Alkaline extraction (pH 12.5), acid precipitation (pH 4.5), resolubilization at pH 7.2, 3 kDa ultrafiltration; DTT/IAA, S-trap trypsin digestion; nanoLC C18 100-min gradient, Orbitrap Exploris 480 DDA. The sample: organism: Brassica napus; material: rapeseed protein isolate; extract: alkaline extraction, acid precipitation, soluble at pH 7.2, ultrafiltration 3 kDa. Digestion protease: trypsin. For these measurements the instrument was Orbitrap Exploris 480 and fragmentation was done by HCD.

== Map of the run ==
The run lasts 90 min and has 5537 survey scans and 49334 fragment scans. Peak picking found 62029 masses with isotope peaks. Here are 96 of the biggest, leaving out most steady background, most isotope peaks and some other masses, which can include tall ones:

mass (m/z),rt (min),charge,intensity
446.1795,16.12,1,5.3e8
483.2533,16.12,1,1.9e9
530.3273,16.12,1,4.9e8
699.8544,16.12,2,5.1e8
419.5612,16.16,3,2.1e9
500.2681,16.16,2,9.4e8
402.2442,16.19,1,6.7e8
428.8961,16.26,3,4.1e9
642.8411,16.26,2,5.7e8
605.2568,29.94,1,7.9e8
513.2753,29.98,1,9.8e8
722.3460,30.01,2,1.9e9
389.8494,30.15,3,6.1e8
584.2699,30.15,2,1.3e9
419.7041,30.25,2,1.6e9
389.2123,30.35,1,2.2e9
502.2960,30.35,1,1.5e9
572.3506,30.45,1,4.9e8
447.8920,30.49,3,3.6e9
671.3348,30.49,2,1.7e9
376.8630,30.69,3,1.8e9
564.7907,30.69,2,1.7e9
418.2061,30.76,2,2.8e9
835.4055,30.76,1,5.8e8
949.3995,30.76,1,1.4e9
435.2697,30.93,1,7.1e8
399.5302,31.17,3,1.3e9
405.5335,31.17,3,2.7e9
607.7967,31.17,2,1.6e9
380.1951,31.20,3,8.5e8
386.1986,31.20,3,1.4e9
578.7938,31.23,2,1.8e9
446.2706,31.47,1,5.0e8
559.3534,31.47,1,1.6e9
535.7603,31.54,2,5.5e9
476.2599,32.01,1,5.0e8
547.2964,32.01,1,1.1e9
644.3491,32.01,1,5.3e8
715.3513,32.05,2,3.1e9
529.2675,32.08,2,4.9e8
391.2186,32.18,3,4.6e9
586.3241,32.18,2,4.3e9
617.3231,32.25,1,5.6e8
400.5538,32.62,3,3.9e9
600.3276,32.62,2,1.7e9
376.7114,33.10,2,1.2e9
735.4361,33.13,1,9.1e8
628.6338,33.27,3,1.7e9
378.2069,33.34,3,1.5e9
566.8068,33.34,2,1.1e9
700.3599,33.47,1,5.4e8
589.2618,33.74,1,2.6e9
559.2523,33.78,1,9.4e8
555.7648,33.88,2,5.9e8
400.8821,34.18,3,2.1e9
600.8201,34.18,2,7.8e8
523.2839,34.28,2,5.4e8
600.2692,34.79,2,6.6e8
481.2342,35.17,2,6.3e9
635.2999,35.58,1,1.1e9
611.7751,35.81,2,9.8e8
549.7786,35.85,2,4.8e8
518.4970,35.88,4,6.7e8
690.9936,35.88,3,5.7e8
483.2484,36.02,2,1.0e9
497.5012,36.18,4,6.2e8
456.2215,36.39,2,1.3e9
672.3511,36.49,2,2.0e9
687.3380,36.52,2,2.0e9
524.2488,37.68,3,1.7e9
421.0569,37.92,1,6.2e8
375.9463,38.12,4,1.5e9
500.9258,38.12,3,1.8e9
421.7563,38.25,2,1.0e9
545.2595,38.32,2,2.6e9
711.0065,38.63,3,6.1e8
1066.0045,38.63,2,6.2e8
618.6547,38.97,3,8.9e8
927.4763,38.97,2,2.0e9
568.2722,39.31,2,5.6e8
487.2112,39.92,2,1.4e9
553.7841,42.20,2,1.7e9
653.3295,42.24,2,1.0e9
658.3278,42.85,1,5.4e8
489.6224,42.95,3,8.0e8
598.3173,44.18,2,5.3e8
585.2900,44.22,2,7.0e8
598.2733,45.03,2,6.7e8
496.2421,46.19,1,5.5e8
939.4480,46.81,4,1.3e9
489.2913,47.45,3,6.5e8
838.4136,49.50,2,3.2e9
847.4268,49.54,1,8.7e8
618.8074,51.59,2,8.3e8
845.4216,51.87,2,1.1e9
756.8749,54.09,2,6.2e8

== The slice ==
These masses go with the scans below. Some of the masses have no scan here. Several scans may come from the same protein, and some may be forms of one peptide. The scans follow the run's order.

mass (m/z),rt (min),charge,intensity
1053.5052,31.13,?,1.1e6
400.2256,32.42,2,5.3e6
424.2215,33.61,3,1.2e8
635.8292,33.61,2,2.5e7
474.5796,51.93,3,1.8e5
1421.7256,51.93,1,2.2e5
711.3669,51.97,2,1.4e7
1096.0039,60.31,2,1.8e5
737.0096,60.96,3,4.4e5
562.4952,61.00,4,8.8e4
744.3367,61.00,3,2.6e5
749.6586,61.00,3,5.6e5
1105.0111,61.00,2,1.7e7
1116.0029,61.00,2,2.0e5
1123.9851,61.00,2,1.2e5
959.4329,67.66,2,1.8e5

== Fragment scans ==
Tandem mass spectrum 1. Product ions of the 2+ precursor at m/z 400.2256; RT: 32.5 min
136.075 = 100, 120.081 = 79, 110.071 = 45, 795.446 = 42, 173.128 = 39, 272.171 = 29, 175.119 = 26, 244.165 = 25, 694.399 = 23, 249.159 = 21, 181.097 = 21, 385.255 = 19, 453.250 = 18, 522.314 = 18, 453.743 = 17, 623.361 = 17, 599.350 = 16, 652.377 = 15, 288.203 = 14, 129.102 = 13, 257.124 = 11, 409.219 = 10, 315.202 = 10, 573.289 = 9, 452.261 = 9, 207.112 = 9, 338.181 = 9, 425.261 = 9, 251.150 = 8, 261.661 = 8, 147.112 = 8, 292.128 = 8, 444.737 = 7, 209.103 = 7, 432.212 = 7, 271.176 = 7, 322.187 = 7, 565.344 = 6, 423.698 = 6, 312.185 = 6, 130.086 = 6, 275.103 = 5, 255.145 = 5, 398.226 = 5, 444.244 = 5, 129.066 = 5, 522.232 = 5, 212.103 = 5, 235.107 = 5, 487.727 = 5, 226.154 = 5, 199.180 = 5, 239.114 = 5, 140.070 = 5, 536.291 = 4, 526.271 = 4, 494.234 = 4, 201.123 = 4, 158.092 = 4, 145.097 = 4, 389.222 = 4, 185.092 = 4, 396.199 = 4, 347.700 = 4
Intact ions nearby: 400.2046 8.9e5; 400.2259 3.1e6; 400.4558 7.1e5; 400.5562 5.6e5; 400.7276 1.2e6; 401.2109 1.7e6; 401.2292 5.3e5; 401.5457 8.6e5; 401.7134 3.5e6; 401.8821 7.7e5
Annotated peaks:
147.112: y_1
244.165: y_2
315.202: y_3
452.261: y_4
565.344: y_5
652.377: y_6
235.107: b_2
129.102: y_1-H2O
130.086: y_1-NH3
226.154: y_2-H2O
207.112: a_2
322.187: int. IHA
338.181: int. SIH
409.219: int. SIHA
110.071: Imm-H
120.081: Imm-F
Best match: FSIHAPK
P(correct): 99%
Probable second peptide in the scan: IYQTATHLPR, 3+, precursor 400.55. Ions: y_1 175.119, y_2 272.171, y_3 385.255, y_4 522.314, y_5 623.361, y_6 694.399, y_7 795.446

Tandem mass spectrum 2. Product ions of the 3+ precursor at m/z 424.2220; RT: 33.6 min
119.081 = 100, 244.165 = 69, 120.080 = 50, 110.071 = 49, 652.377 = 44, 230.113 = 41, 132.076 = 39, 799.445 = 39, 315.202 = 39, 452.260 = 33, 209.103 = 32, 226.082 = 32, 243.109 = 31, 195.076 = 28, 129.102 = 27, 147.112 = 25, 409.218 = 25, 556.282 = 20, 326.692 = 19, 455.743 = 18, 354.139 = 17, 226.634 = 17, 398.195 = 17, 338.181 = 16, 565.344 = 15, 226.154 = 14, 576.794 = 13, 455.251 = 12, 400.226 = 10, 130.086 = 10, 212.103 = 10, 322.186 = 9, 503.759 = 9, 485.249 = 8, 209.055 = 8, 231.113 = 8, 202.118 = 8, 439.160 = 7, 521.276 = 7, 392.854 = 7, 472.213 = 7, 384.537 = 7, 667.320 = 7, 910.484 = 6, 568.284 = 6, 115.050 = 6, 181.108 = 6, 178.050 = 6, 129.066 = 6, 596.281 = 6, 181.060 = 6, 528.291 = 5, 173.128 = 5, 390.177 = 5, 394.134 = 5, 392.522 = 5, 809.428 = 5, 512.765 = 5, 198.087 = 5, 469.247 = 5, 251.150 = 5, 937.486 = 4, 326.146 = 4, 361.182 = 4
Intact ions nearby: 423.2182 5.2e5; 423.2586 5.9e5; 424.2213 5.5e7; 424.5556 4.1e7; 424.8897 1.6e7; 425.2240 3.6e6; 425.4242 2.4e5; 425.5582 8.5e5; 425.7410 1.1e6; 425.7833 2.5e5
Against scan 1, the neutral mass is about 471.21 Da heavier. Recurring here: scan 1's y_1, y_2, y_3, y_4, y_5 and y_6.
Annotated peaks:
147.112: y_1
244.165: y_2
315.202: y_3
452.260: y_4
226.634: y_4(2+)
565.344: y_5
652.377: y_6
326.692: y_6(2+)
799.445: y_7
400.226: y_7(2+)
521.276: y_9(2+)
230.113: b_2
472.213: b_4
129.102: y_1-H2O
130.086: y_1-NH3
226.154: y_2-H2O
910.484: y_8-NH3
455.251: y_8-H2O(2+)
455.743: y_8-NH3(2+)
512.765: y_9-NH3(2+)
576.794: y_10-NH3(2+)
212.103: b_2-H2O
326.146: b_3-H2O
202.118: a_2
181.108: int. HA-CO
209.103: int. HA
243.109: int. QN
251.150: int. IH
322.186: int. IHA
338.181: int. SIH
390.177: int. NQF
409.218: int. SIHA
485.249: int. FSIH
110.071: Imm-H
120.080: Imm-F
Best match: TQNQFSIHAPK
P(correct): 99%

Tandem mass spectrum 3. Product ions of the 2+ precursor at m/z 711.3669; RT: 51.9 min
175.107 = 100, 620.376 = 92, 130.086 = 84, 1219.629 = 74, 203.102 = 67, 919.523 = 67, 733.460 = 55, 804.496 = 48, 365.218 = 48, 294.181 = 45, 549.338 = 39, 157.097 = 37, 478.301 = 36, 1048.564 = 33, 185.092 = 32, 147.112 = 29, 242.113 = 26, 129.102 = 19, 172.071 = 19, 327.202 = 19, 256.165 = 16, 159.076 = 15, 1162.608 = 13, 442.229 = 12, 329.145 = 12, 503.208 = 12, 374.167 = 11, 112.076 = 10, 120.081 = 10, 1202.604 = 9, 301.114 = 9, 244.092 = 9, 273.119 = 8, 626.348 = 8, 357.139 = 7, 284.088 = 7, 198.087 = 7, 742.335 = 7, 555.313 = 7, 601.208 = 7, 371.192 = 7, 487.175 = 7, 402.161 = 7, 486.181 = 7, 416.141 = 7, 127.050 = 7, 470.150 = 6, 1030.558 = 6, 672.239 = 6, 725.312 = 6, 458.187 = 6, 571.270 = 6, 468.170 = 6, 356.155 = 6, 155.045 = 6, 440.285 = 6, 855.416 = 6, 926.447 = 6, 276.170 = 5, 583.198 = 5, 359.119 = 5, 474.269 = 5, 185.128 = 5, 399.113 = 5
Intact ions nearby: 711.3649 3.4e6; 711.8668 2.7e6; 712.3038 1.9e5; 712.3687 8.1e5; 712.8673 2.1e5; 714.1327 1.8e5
Annotated peaks:
147.112: y_1
294.181: y_2
365.218: y_3
478.301: y_4
549.338: y_5
620.376: y_6
733.460: y_7
804.496: y_8
919.523: y_9
1048.564: y_10
1162.608: y_11
1219.629: y_12
203.102: b_2
374.167: b_4
503.208: b_5
129.102: y_1-H2O
130.086: y_1-NH3
276.170: y_2-H2O
1030.558: y_10-H2O
1202.604: y_12-NH3
185.092: b_2-H2O
242.113: b_3-H2O
356.155: b_4-H2O
357.139: b_4-NH3
486.181: b_5-NH3
601.208: b_6-NH3
672.239: b_7-NH3
175.107: a_2
159.076: int. TG
172.071: int. GN
185.128: int. AI
244.092: int. NE
256.165: int. AIA
273.119: int. TGN
301.114: int. GNE
327.202: int. AIAA
359.119: int. NED
371.192: int. DAIA
402.161: int. TGNE
416.141: int. GNED
120.081: Imm-F
Best match: TTGNEDAIAALAFK
P(correct): 99%

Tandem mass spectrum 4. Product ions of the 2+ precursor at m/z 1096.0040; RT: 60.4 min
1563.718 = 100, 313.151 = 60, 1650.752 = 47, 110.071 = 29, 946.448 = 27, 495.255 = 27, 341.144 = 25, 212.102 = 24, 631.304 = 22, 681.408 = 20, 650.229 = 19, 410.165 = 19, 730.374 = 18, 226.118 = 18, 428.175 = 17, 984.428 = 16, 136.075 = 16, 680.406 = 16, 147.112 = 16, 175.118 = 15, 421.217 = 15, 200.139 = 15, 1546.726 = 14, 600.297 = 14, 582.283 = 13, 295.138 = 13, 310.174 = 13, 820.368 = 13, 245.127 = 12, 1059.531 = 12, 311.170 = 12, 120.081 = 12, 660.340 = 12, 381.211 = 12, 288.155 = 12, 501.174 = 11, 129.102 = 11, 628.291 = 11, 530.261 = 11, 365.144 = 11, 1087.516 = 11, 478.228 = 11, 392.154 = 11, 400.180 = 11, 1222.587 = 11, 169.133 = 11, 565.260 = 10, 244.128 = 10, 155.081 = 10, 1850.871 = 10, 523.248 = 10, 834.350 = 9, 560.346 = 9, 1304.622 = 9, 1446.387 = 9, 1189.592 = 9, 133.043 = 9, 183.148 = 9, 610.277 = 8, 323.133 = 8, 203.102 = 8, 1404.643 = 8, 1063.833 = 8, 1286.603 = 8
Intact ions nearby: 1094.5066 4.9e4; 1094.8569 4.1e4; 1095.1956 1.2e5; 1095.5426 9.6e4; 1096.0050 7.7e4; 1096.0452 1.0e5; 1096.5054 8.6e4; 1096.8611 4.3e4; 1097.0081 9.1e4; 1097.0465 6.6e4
Annotated peaks:
147.112: y_1
310.174: y_2
530.261: y_4
631.304: y_5
730.374: y_6
946.448: y_8
1059.531: y_9
1222.587: y_10
1563.718: y_13
1650.752: y_14
1850.871: y_16
341.144: b_4
428.175: b_5
628.291: b_7
129.102: y_1-H2O
323.133: b_4-H2O
410.165: b_5-H2O
523.248: b_6-H2O
610.277: b_7-H2O
313.151: a_4
400.180: a_5
600.297: a_7
226.118: int. GVS-H2O
244.128: int. GVS
288.155: int. SLS
136.075: Imm-Y
Best match: S[Dehydrated]DGVSLSPDEYITDVTGYYK
P(correct): 55%
Not ruled out: SD[Dehydrated]GVSLSPDEYITDVTGYYK, 30%
Same sequence; the site is what is uncertain.

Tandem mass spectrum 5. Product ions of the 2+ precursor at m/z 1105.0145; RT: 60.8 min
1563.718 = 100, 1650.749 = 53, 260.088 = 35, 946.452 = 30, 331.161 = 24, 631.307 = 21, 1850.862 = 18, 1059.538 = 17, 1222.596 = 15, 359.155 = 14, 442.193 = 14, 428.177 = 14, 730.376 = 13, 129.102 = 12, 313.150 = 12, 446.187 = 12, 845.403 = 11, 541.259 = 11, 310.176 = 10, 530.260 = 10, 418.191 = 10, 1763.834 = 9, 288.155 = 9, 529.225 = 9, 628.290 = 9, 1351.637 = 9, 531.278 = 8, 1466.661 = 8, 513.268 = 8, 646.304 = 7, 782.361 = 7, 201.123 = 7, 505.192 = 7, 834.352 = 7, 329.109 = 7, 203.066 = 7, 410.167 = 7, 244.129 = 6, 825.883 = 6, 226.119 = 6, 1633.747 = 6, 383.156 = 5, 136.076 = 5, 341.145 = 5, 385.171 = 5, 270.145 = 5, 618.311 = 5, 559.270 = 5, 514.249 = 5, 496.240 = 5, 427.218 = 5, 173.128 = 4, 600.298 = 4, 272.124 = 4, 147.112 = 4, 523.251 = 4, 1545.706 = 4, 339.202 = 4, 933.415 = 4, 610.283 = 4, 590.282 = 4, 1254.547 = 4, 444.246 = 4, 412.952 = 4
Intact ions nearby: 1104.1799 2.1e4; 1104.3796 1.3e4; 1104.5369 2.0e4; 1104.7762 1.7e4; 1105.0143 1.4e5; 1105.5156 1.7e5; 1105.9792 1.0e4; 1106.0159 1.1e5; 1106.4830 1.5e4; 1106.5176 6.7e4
Annotated peaks:
147.112: y_1
310.176: y_2
530.260: y_4
631.307: y_5
730.376: y_6
845.403: y_7
946.452: y_8
1059.538: y_9
1222.596: y_10
1351.637: y_11
1466.661: y_12
1563.718: y_13
782.361: y_13(2+)
1650.749: y_14
825.883: y_14(2+)
1763.834: y_15
1850.862: y_16
203.066: b_2
260.088: b_3
359.155: b_4
446.187: b_5
559.270: b_6
646.304: b_7
129.102: y_1-H2O
1545.706: y_13-H2O
341.145: b_4-H2O
428.177: b_5-H2O
541.259: b_6-H2O
628.290: b_7-H2O
331.161: a_4
418.191: a_5
531.278: a_6
618.311: a_7
173.128: int. SL-CO
201.123: int. SL
226.119: int. GVS-H2O
244.129: int. GVS
270.145: int. SLS-H2O
272.124: int. DGV
288.155: int. SLS
505.192: int. PDEY
136.076: Imm-Y
Best match: SDGVSLSPDEYITDVTGYYK
P(correct): 99%

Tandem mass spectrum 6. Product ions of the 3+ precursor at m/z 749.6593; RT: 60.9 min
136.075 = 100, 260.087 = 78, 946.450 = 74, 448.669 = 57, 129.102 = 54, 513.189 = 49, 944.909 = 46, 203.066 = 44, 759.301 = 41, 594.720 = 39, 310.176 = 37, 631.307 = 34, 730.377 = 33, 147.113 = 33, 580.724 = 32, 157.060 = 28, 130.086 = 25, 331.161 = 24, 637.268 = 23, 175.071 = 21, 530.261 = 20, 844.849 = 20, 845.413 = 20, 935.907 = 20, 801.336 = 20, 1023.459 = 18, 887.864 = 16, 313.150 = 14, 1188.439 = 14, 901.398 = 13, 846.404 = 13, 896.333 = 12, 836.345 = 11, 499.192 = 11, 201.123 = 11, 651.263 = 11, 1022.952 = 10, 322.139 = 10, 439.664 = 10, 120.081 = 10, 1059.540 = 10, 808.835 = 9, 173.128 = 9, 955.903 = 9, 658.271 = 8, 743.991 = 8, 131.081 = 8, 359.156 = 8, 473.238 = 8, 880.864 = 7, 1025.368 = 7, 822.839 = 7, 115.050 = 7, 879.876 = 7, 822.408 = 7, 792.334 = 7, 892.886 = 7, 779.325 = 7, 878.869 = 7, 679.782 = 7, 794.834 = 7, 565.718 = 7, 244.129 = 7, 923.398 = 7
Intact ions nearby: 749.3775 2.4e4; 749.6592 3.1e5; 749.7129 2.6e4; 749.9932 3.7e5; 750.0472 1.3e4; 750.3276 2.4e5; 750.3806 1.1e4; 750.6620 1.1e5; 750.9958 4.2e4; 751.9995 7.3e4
Relative to scan 5, this peptide measures about 37.94 Da heavier. Recurring here: scan 5's y_1, y_2, y_4, y_5, y_6, y_7, y_8 and y_9. Shifted by that mass, divided by the ion's charge: scan 5's y_13(2+) to 801.336, y_14(2+) to 844.849.
Annotated peaks:
147.113: y_1
310.176: y_2
473.238: y_3
530.261: y_4
631.307: y_5
730.377: y_6
845.413: y_7
946.450: y_8
1059.540: y_9
801.336: y_13(2+)
844.849: y_14(2+)
901.398: y_15(2+)
944.909: y_16(2+)
1022.952: y_18(2+)
203.066: b_2
260.087: b_3
359.156: b_4
896.333: b_9
1025.368: b_10
1188.439: b_11
129.102: y_1-H2O
130.086: y_1-NH3
792.334: y_13-H2O(2+)
836.345: y_14-NH3(2+)
892.886: y_15-NH3(2+)
935.907: y_16-H2O(2+)
175.071: a_2
331.161: a_4
743.991: precursor-NH3(3+)
173.128: int. SL-CO
201.123: int. SL
244.129: int. GVS
322.139: int. TGY
136.075: Imm-Y
1023.459: y_18(2+) iso1
Best match: SDGVSLSPDEYITDVTGYYK with a calcium ion in place of two protons (+37.947 Da); the site is not settled
P(correct): 90%

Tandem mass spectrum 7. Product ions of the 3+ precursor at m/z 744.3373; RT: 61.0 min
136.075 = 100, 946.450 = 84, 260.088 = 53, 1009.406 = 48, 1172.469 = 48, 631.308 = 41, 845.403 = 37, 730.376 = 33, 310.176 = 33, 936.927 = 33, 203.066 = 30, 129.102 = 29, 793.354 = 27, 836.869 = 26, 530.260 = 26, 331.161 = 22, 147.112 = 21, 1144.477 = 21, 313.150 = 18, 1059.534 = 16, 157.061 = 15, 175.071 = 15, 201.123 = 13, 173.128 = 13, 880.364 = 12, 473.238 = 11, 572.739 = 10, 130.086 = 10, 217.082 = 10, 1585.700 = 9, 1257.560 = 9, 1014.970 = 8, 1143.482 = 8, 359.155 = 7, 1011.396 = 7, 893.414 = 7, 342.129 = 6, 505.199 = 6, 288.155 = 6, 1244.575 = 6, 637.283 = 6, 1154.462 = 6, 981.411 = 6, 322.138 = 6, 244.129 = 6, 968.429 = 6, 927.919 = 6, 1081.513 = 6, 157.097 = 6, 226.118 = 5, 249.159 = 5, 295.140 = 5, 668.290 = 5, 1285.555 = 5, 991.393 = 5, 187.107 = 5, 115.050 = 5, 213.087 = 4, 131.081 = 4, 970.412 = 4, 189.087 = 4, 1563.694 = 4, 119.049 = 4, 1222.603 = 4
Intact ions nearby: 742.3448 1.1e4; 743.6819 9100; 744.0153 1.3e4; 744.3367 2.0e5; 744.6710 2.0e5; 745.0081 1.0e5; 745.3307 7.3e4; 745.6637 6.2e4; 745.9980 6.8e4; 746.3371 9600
Relative to scan 5, the neutral mass is about 21.98 Da heavier. Shared peaks include scan 5's y_2, y_4, y_5, y_6, y_7, y_8, y_9 and y_10. Shifted by that mass, divided by the ion's charge: that scan's y_13 to 1585.700, y_13(2+) to 793.354, y_14(2+) to 836.869.
Annotated peaks:
147.112: y_1
310.176: y_2
473.238: y_3
530.260: y_4
631.308: y_5
730.376: y_6
845.403: y_7
946.450: y_8
1059.534: y_9
1222.603: y_10
1585.700: y_13
793.354: y_13(2+)
836.869: y_14(2+)
893.414: y_15(2+)
936.927: y_16(2+)
1014.970: y_18(2+)
203.066: b_2
260.088: b_3
359.155: b_4
880.364: b_9
1009.406: b_10
1172.469: b_11
1285.555: b_12
129.102: y_1-H2O
130.086: y_1-NH3
927.919: y_16-H2O(2+)
991.393: b_10-H2O
1154.462: b_11-H2O
175.071: a_2
331.161: a_4
981.411: a_10
1144.477: a_11
1257.560: a_12
157.097: int. GV
173.128: int. SL-CO
187.107: int. VS
189.087: int. TD-CO
201.123: int. SL
217.082: int. TD
226.118: int. GVS-H2O
244.129: int. GVS
288.155: int. SLS
322.138: int. TGY
136.075: Imm-Y
Best match: SDGVSLSPDEYITDVTGYYK + a sodium ion in place of a proton (+21.982 Da) (site open)
P(correct): 90%

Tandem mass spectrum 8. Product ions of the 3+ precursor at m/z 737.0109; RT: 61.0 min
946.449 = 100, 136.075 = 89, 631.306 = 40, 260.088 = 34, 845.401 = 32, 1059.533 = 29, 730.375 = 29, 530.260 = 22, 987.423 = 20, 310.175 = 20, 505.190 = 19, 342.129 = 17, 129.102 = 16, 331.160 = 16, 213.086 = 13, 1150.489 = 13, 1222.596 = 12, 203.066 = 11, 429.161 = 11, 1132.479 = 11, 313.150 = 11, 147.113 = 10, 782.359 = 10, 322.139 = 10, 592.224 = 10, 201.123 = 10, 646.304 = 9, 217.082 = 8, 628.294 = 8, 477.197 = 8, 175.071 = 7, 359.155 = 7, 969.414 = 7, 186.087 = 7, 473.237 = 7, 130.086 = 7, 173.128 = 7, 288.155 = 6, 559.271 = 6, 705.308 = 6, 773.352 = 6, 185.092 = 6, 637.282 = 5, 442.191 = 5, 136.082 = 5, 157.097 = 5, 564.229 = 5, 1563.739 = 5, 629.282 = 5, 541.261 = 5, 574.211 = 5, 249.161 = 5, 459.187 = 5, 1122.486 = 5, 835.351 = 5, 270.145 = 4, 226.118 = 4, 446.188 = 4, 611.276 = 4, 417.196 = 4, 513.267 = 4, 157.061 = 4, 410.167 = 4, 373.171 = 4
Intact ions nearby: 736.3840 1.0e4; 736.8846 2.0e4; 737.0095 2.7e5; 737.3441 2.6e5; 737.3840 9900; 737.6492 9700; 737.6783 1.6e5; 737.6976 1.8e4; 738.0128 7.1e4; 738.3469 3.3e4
The same neutral mass as scan 5, at another charge and at about the same time. Shared peaks include that scan's y_4, y_5, y_6, y_7, y_8, y_9, y_10 and y_13(2+).
Annotated peaks:
147.113: y_1
310.175: y_2
473.237: y_3
530.260: y_4
631.306: y_5
730.375: y_6
845.401: y_7
946.449: y_8
1059.533: y_9
1222.596: y_10
782.359: y_13(2+)
203.066: b_2
260.088: b_3
359.155: b_4
446.188: b_5
559.271: b_6
646.304: b_7
987.423: b_10
1150.489: b_11
129.102: y_1-H2O
130.086: y_1-NH3
773.352: y_13-H2O(2+)
541.261: b_6-H2O
628.294: b_7-H2O
969.414: b_10-H2O
1132.479: b_11-H2O
175.071: a_2
331.160: a_4
1122.486: a_11
157.097: int. GV
173.128: int. SL-CO
185.092: int. SP
201.123: int. SL
213.086: int. PD
217.082: int. TD
270.145: int. SLS-H2O
288.155: int. SLS
322.139: int. TGY
342.129: int. PDE
373.171: int. DVTG
417.196: int. TDVT
429.161: int. SPDE
505.190: int. PDEY
136.075: Imm-Y
Best match: SDGVSLSPDEYITDVTGYYK
P(correct): 99%

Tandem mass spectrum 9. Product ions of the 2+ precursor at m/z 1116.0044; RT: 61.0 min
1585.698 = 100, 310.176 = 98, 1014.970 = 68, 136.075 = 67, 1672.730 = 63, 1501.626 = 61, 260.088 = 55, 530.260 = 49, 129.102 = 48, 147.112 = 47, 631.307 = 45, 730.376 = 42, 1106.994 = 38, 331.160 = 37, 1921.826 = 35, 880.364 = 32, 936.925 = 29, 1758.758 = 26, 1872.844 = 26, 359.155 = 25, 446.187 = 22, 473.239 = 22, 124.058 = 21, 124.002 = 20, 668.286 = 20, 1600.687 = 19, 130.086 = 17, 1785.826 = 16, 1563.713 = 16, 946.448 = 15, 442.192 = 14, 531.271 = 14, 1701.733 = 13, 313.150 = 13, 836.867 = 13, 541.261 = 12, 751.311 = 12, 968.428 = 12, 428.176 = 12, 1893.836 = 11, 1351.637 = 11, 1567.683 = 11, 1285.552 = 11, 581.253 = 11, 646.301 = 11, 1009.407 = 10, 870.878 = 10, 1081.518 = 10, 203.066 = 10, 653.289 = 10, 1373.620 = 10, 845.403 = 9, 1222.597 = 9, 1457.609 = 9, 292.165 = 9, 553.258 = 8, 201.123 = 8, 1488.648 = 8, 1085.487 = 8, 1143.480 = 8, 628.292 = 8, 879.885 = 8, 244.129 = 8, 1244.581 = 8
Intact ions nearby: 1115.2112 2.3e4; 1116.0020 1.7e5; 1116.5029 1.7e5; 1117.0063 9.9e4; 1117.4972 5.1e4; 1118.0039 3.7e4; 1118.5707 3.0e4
The same neutral mass as scan 7, in a different charge state and at about the same time. Recurring here: scan 7's y_6, y_7, y_8, y_10, y_13, y_14(2+), y_16(2+) and y_18(2+).
Annotated peaks:
147.112: y_1
310.176: y_2
473.239: y_3
530.260: y_4
631.307: y_5
730.376: y_6
845.403: y_7
946.448: y_8
1222.597: y_10
1351.637: y_11
1488.648: y_12
1585.698: y_13
1672.730: y_14
836.867: y_14(2+)
1785.826: y_15
1872.844: y_16
936.925: y_16(2+)
1014.970: y_18(2+)
203.066: b_2
260.088: b_3
359.155: b_4
446.187: b_5
646.301: b_7
880.364: b_9
1009.407: b_10
1285.552: b_12
1501.626: b_14
1600.687: b_15
1701.733: b_16
1758.758: b_17
1921.826: b_18
129.102: y_1-H2O
130.086: y_1-NH3
292.165: y_2-H2O
1567.683: y_13-H2O
428.176: b_5-H2O
541.261: b_6-H2O
628.292: b_7-H2O
331.160: a_4
1893.836: a_18
1106.994: precursor-H2O(2+)
201.123: int. SL
244.129: int. GVS
136.075: Imm-Y
Best match: SDGVSLSPDEYITDVTGYYK + a sodium ion in place of a proton (+21.982 Da) (site open)
P(correct): 90%

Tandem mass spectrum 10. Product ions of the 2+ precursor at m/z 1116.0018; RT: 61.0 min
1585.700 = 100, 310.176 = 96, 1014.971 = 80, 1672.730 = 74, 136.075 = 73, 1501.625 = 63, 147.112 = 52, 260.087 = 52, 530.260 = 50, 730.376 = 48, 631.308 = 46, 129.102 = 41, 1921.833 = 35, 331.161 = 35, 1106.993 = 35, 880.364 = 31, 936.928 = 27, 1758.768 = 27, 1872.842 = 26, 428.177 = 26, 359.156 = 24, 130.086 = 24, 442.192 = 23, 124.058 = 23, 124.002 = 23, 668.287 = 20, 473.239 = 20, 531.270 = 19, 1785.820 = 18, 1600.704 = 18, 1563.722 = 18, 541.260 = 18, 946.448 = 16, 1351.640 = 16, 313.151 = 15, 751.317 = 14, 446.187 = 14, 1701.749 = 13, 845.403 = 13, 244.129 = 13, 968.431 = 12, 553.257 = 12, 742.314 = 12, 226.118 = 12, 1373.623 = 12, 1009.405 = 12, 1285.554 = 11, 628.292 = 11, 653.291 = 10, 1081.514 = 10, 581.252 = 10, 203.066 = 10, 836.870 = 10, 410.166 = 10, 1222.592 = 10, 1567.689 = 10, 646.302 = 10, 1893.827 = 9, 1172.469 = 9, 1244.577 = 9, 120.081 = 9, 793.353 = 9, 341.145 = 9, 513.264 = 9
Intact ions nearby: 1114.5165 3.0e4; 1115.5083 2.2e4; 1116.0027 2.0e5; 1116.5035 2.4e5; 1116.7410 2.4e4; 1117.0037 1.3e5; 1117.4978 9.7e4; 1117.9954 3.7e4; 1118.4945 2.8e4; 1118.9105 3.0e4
Same neutral mass as scan 7, at another charge and at about the same time. Shared peaks include that scan's y_7, y_8, y_10, y_13, y_13(2+), y_14(2+), y_16(2+) and y_18(2+).
Annotated peaks:
147.112: y_1
310.176: y_2
473.239: y_3
530.260: y_4
631.308: y_5
730.376: y_6
845.403: y_7
946.448: y_8
1222.592: y_10
1351.640: y_11
1585.700: y_13
793.353: y_13(2+)
1672.730: y_14
836.870: y_14(2+)
1785.820: y_15
1872.842: y_16
936.928: y_16(2+)
1014.971: y_18(2+)
203.066: b_2
260.087: b_3
359.156: b_4
446.187: b_5
646.302: b_7
880.364: b_9
1009.405: b_10
1172.469: b_11
1285.554: b_12
1501.625: b_14
1600.704: b_15
1701.749: b_16
1758.768: b_17
1921.833: b_18
129.102: y_1-H2O
130.086: y_1-NH3
1567.689: y_13-H2O
341.145: b_4-H2O
428.177: b_5-H2O
541.260: b_6-H2O
628.292: b_7-H2O
331.161: a_4
1893.827: a_18
1106.993: precursor-H2O(2+)
226.118: int. GVS-H2O
244.129: int. GVS
136.075: Imm-Y
Best match: SDGVSLSPDEYITDVTGYYK with a sodium ion in place of a proton (+21.982 Da); the site is not settled
P(correct): 90%

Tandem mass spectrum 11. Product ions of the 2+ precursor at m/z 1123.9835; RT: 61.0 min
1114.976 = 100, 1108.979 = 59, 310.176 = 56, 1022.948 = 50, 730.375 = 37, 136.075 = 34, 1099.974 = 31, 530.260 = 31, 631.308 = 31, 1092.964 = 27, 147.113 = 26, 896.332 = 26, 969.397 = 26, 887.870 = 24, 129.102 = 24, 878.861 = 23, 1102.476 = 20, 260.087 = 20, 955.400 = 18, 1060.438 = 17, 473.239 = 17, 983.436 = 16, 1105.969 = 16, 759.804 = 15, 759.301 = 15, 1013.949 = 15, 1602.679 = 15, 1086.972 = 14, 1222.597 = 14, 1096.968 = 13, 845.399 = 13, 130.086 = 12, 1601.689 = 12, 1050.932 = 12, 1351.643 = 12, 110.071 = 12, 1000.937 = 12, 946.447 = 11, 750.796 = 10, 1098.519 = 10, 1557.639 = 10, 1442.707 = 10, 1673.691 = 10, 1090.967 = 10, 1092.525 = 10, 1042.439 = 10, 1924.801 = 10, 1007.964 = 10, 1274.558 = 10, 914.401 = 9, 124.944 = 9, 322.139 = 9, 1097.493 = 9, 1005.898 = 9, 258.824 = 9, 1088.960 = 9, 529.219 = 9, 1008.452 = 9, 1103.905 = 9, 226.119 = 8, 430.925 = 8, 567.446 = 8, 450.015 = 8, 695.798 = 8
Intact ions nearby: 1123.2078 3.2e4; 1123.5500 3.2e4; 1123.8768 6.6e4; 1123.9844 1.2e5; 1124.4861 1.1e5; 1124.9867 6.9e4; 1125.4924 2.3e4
The same neutral mass as scan 6, at another charge and at about the same time. Recurring here: that scan's y_2, y_3, y_4, y_5, y_6, y_7, y_8 and y_18(2+).
Annotated peaks:
147.113: y_1
310.176: y_2
473.239: y_3
530.260: y_4
631.308: y_5
730.375: y_6
845.399: y_7
946.447: y_8
1222.597: y_10
1351.643: y_11
1022.948: y_18(2+)
260.087: b_3
896.332: b_9
129.102: y_1-H2O
130.086: y_1-NH3
1013.949: y_18-H2O(2+)
1114.976: precursor-H2O(2+)
322.139: int. TGY
136.075: Imm-Y
Best match: SDGVSLSPDEYITDVTGYYK plus a calcium ion in place of two protons (+37.947 Da), site not determined
P(correct): 90%

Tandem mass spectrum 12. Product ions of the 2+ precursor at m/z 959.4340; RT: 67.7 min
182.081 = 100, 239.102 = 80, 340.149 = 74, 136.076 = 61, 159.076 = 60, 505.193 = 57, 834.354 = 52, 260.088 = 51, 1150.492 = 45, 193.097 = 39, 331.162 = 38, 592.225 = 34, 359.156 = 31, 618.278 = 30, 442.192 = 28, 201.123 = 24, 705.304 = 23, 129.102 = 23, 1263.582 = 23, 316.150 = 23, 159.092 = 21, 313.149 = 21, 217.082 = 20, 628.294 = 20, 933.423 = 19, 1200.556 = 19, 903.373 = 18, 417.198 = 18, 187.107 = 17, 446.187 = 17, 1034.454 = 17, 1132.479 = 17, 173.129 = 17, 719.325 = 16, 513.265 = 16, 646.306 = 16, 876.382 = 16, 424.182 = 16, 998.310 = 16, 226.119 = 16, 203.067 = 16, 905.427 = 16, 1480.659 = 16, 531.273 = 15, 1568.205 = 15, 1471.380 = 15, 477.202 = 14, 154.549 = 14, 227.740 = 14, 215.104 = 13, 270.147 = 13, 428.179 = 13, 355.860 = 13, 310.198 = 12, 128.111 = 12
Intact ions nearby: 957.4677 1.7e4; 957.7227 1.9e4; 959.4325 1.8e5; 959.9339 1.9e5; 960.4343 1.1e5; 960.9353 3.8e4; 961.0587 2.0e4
Against scan 8, the neutral mass is about 291.16 Da lighter. The peaks in common include that scan's b_2, b_3, b_4, b_5, b_7 and b_11. Shifted by that mass: scan 8's y_3 to 182.081 (y_1 here), y_4 to 239.102 (y_2 here), y_5 to 340.149 (y_3 here).
Annotated peaks:
182.081: y_1
239.102: y_2
340.149: y_3
203.067: b_2
260.088: b_3
359.156: b_4
446.187: b_5
646.306: b_7
1150.492: b_11
1263.582: b_12
428.179: b_5-H2O
628.294: b_7-H2O
1132.479: b_11-H2O
331.162: a_4
316.150: int. TDV
417.198: int. TDVT
505.193: int. PDEY
618.278: int. PDEYI
719.325: int. PDEYIT
136.076: Imm-Y
Best match: SDGVSLSPDEYITDVTGY
P(correct): 99%

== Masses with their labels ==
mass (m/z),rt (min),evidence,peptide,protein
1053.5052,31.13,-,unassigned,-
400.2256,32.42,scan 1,FSIHAPK,Jacalin-type lectin domain-containing protein (A0ABQ8ENJ6)
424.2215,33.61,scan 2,TQNQFSIHAPK,Jacalin-type lectin domain-containing protein (A0ABQ8ENJ6)
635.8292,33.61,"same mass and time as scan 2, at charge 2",TQNQFSIHAPK,Jacalin-type lectin domain-containing protein (A0ABQ8ENJ6)
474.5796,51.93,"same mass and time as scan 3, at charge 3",TTGNEDAIAALAFK,Jacalin-type lectin domain-containing protein (A0ABQ8ENJ6)
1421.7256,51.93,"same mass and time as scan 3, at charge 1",TTGNEDAIAALAFK,Jacalin-type lectin domain-containing protein (A0ABQ8ENJ6)
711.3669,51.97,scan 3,TTGNEDAIAALAFK,Jacalin-type lectin domain-containing protein (A0ABQ8ENJ6)
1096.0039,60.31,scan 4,S[Dehydrated]DGVSLSPDEYITDVTGYYK (site uncertain),Jacalin-type lectin domain-containing protein (A0ABQ8ENJ6)
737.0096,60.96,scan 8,SDGVSLSPDEYITDVTGYYK,Jacalin-type lectin domain-containing protein (A0ABQ8ENJ6)
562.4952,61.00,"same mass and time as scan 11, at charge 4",SDGVSLSPDEYITDVTGYYK + a calcium ion in place of two protons (+37.947 Da) (site open),Jacalin-type lectin domain-containing protein (A0ABQ8ENJ6)
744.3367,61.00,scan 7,"SDGVSLSPDEYITDVTGYYK and a sodium ion in place of a proton (+21.982 Da), position not fixed by the fragments",Jacalin-type lectin domain-containing protein (A0ABQ8ENJ6)
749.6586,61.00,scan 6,"SDGVSLSPDEYITDVTGYYK plus a calcium ion in place of two protons (+37.947 Da), site not determined",Jacalin-type lectin domain-containing protein (A0ABQ8ENJ6)
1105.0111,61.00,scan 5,SDGVSLSPDEYITDVTGYYK,Jacalin-type lectin domain-containing protein (A0ABQ8ENJ6)
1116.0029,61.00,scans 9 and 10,"SDGVSLSPDEYITDVTGYYK, carrying a sodium ion in place of a proton (+21.982 Da) at an undetermined site",Jacalin-type lectin domain-containing protein (A0ABQ8ENJ6)
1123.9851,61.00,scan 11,"SDGVSLSPDEYITDVTGYYK, carrying a calcium ion in place of two protons (+37.947 Da) at an undetermined site",Jacalin-type lectin domain-containing protein (A0ABQ8ENJ6)
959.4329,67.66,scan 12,SDGVSLSPDEYITDVTGY,Jacalin-type lectin domain-containing protein (A0ABQ8ENJ6)

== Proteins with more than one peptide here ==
- Scans 1, 2, 3, 4, 5, 6, 7, 8, 9, 10, 11 and 12: 5 peptides of Jacalin-type lectin domain-containing protein (HID58_002894, A0ABQ8ENJ6). These scans cover residues 50-83 and 96-106 of its 460 residues.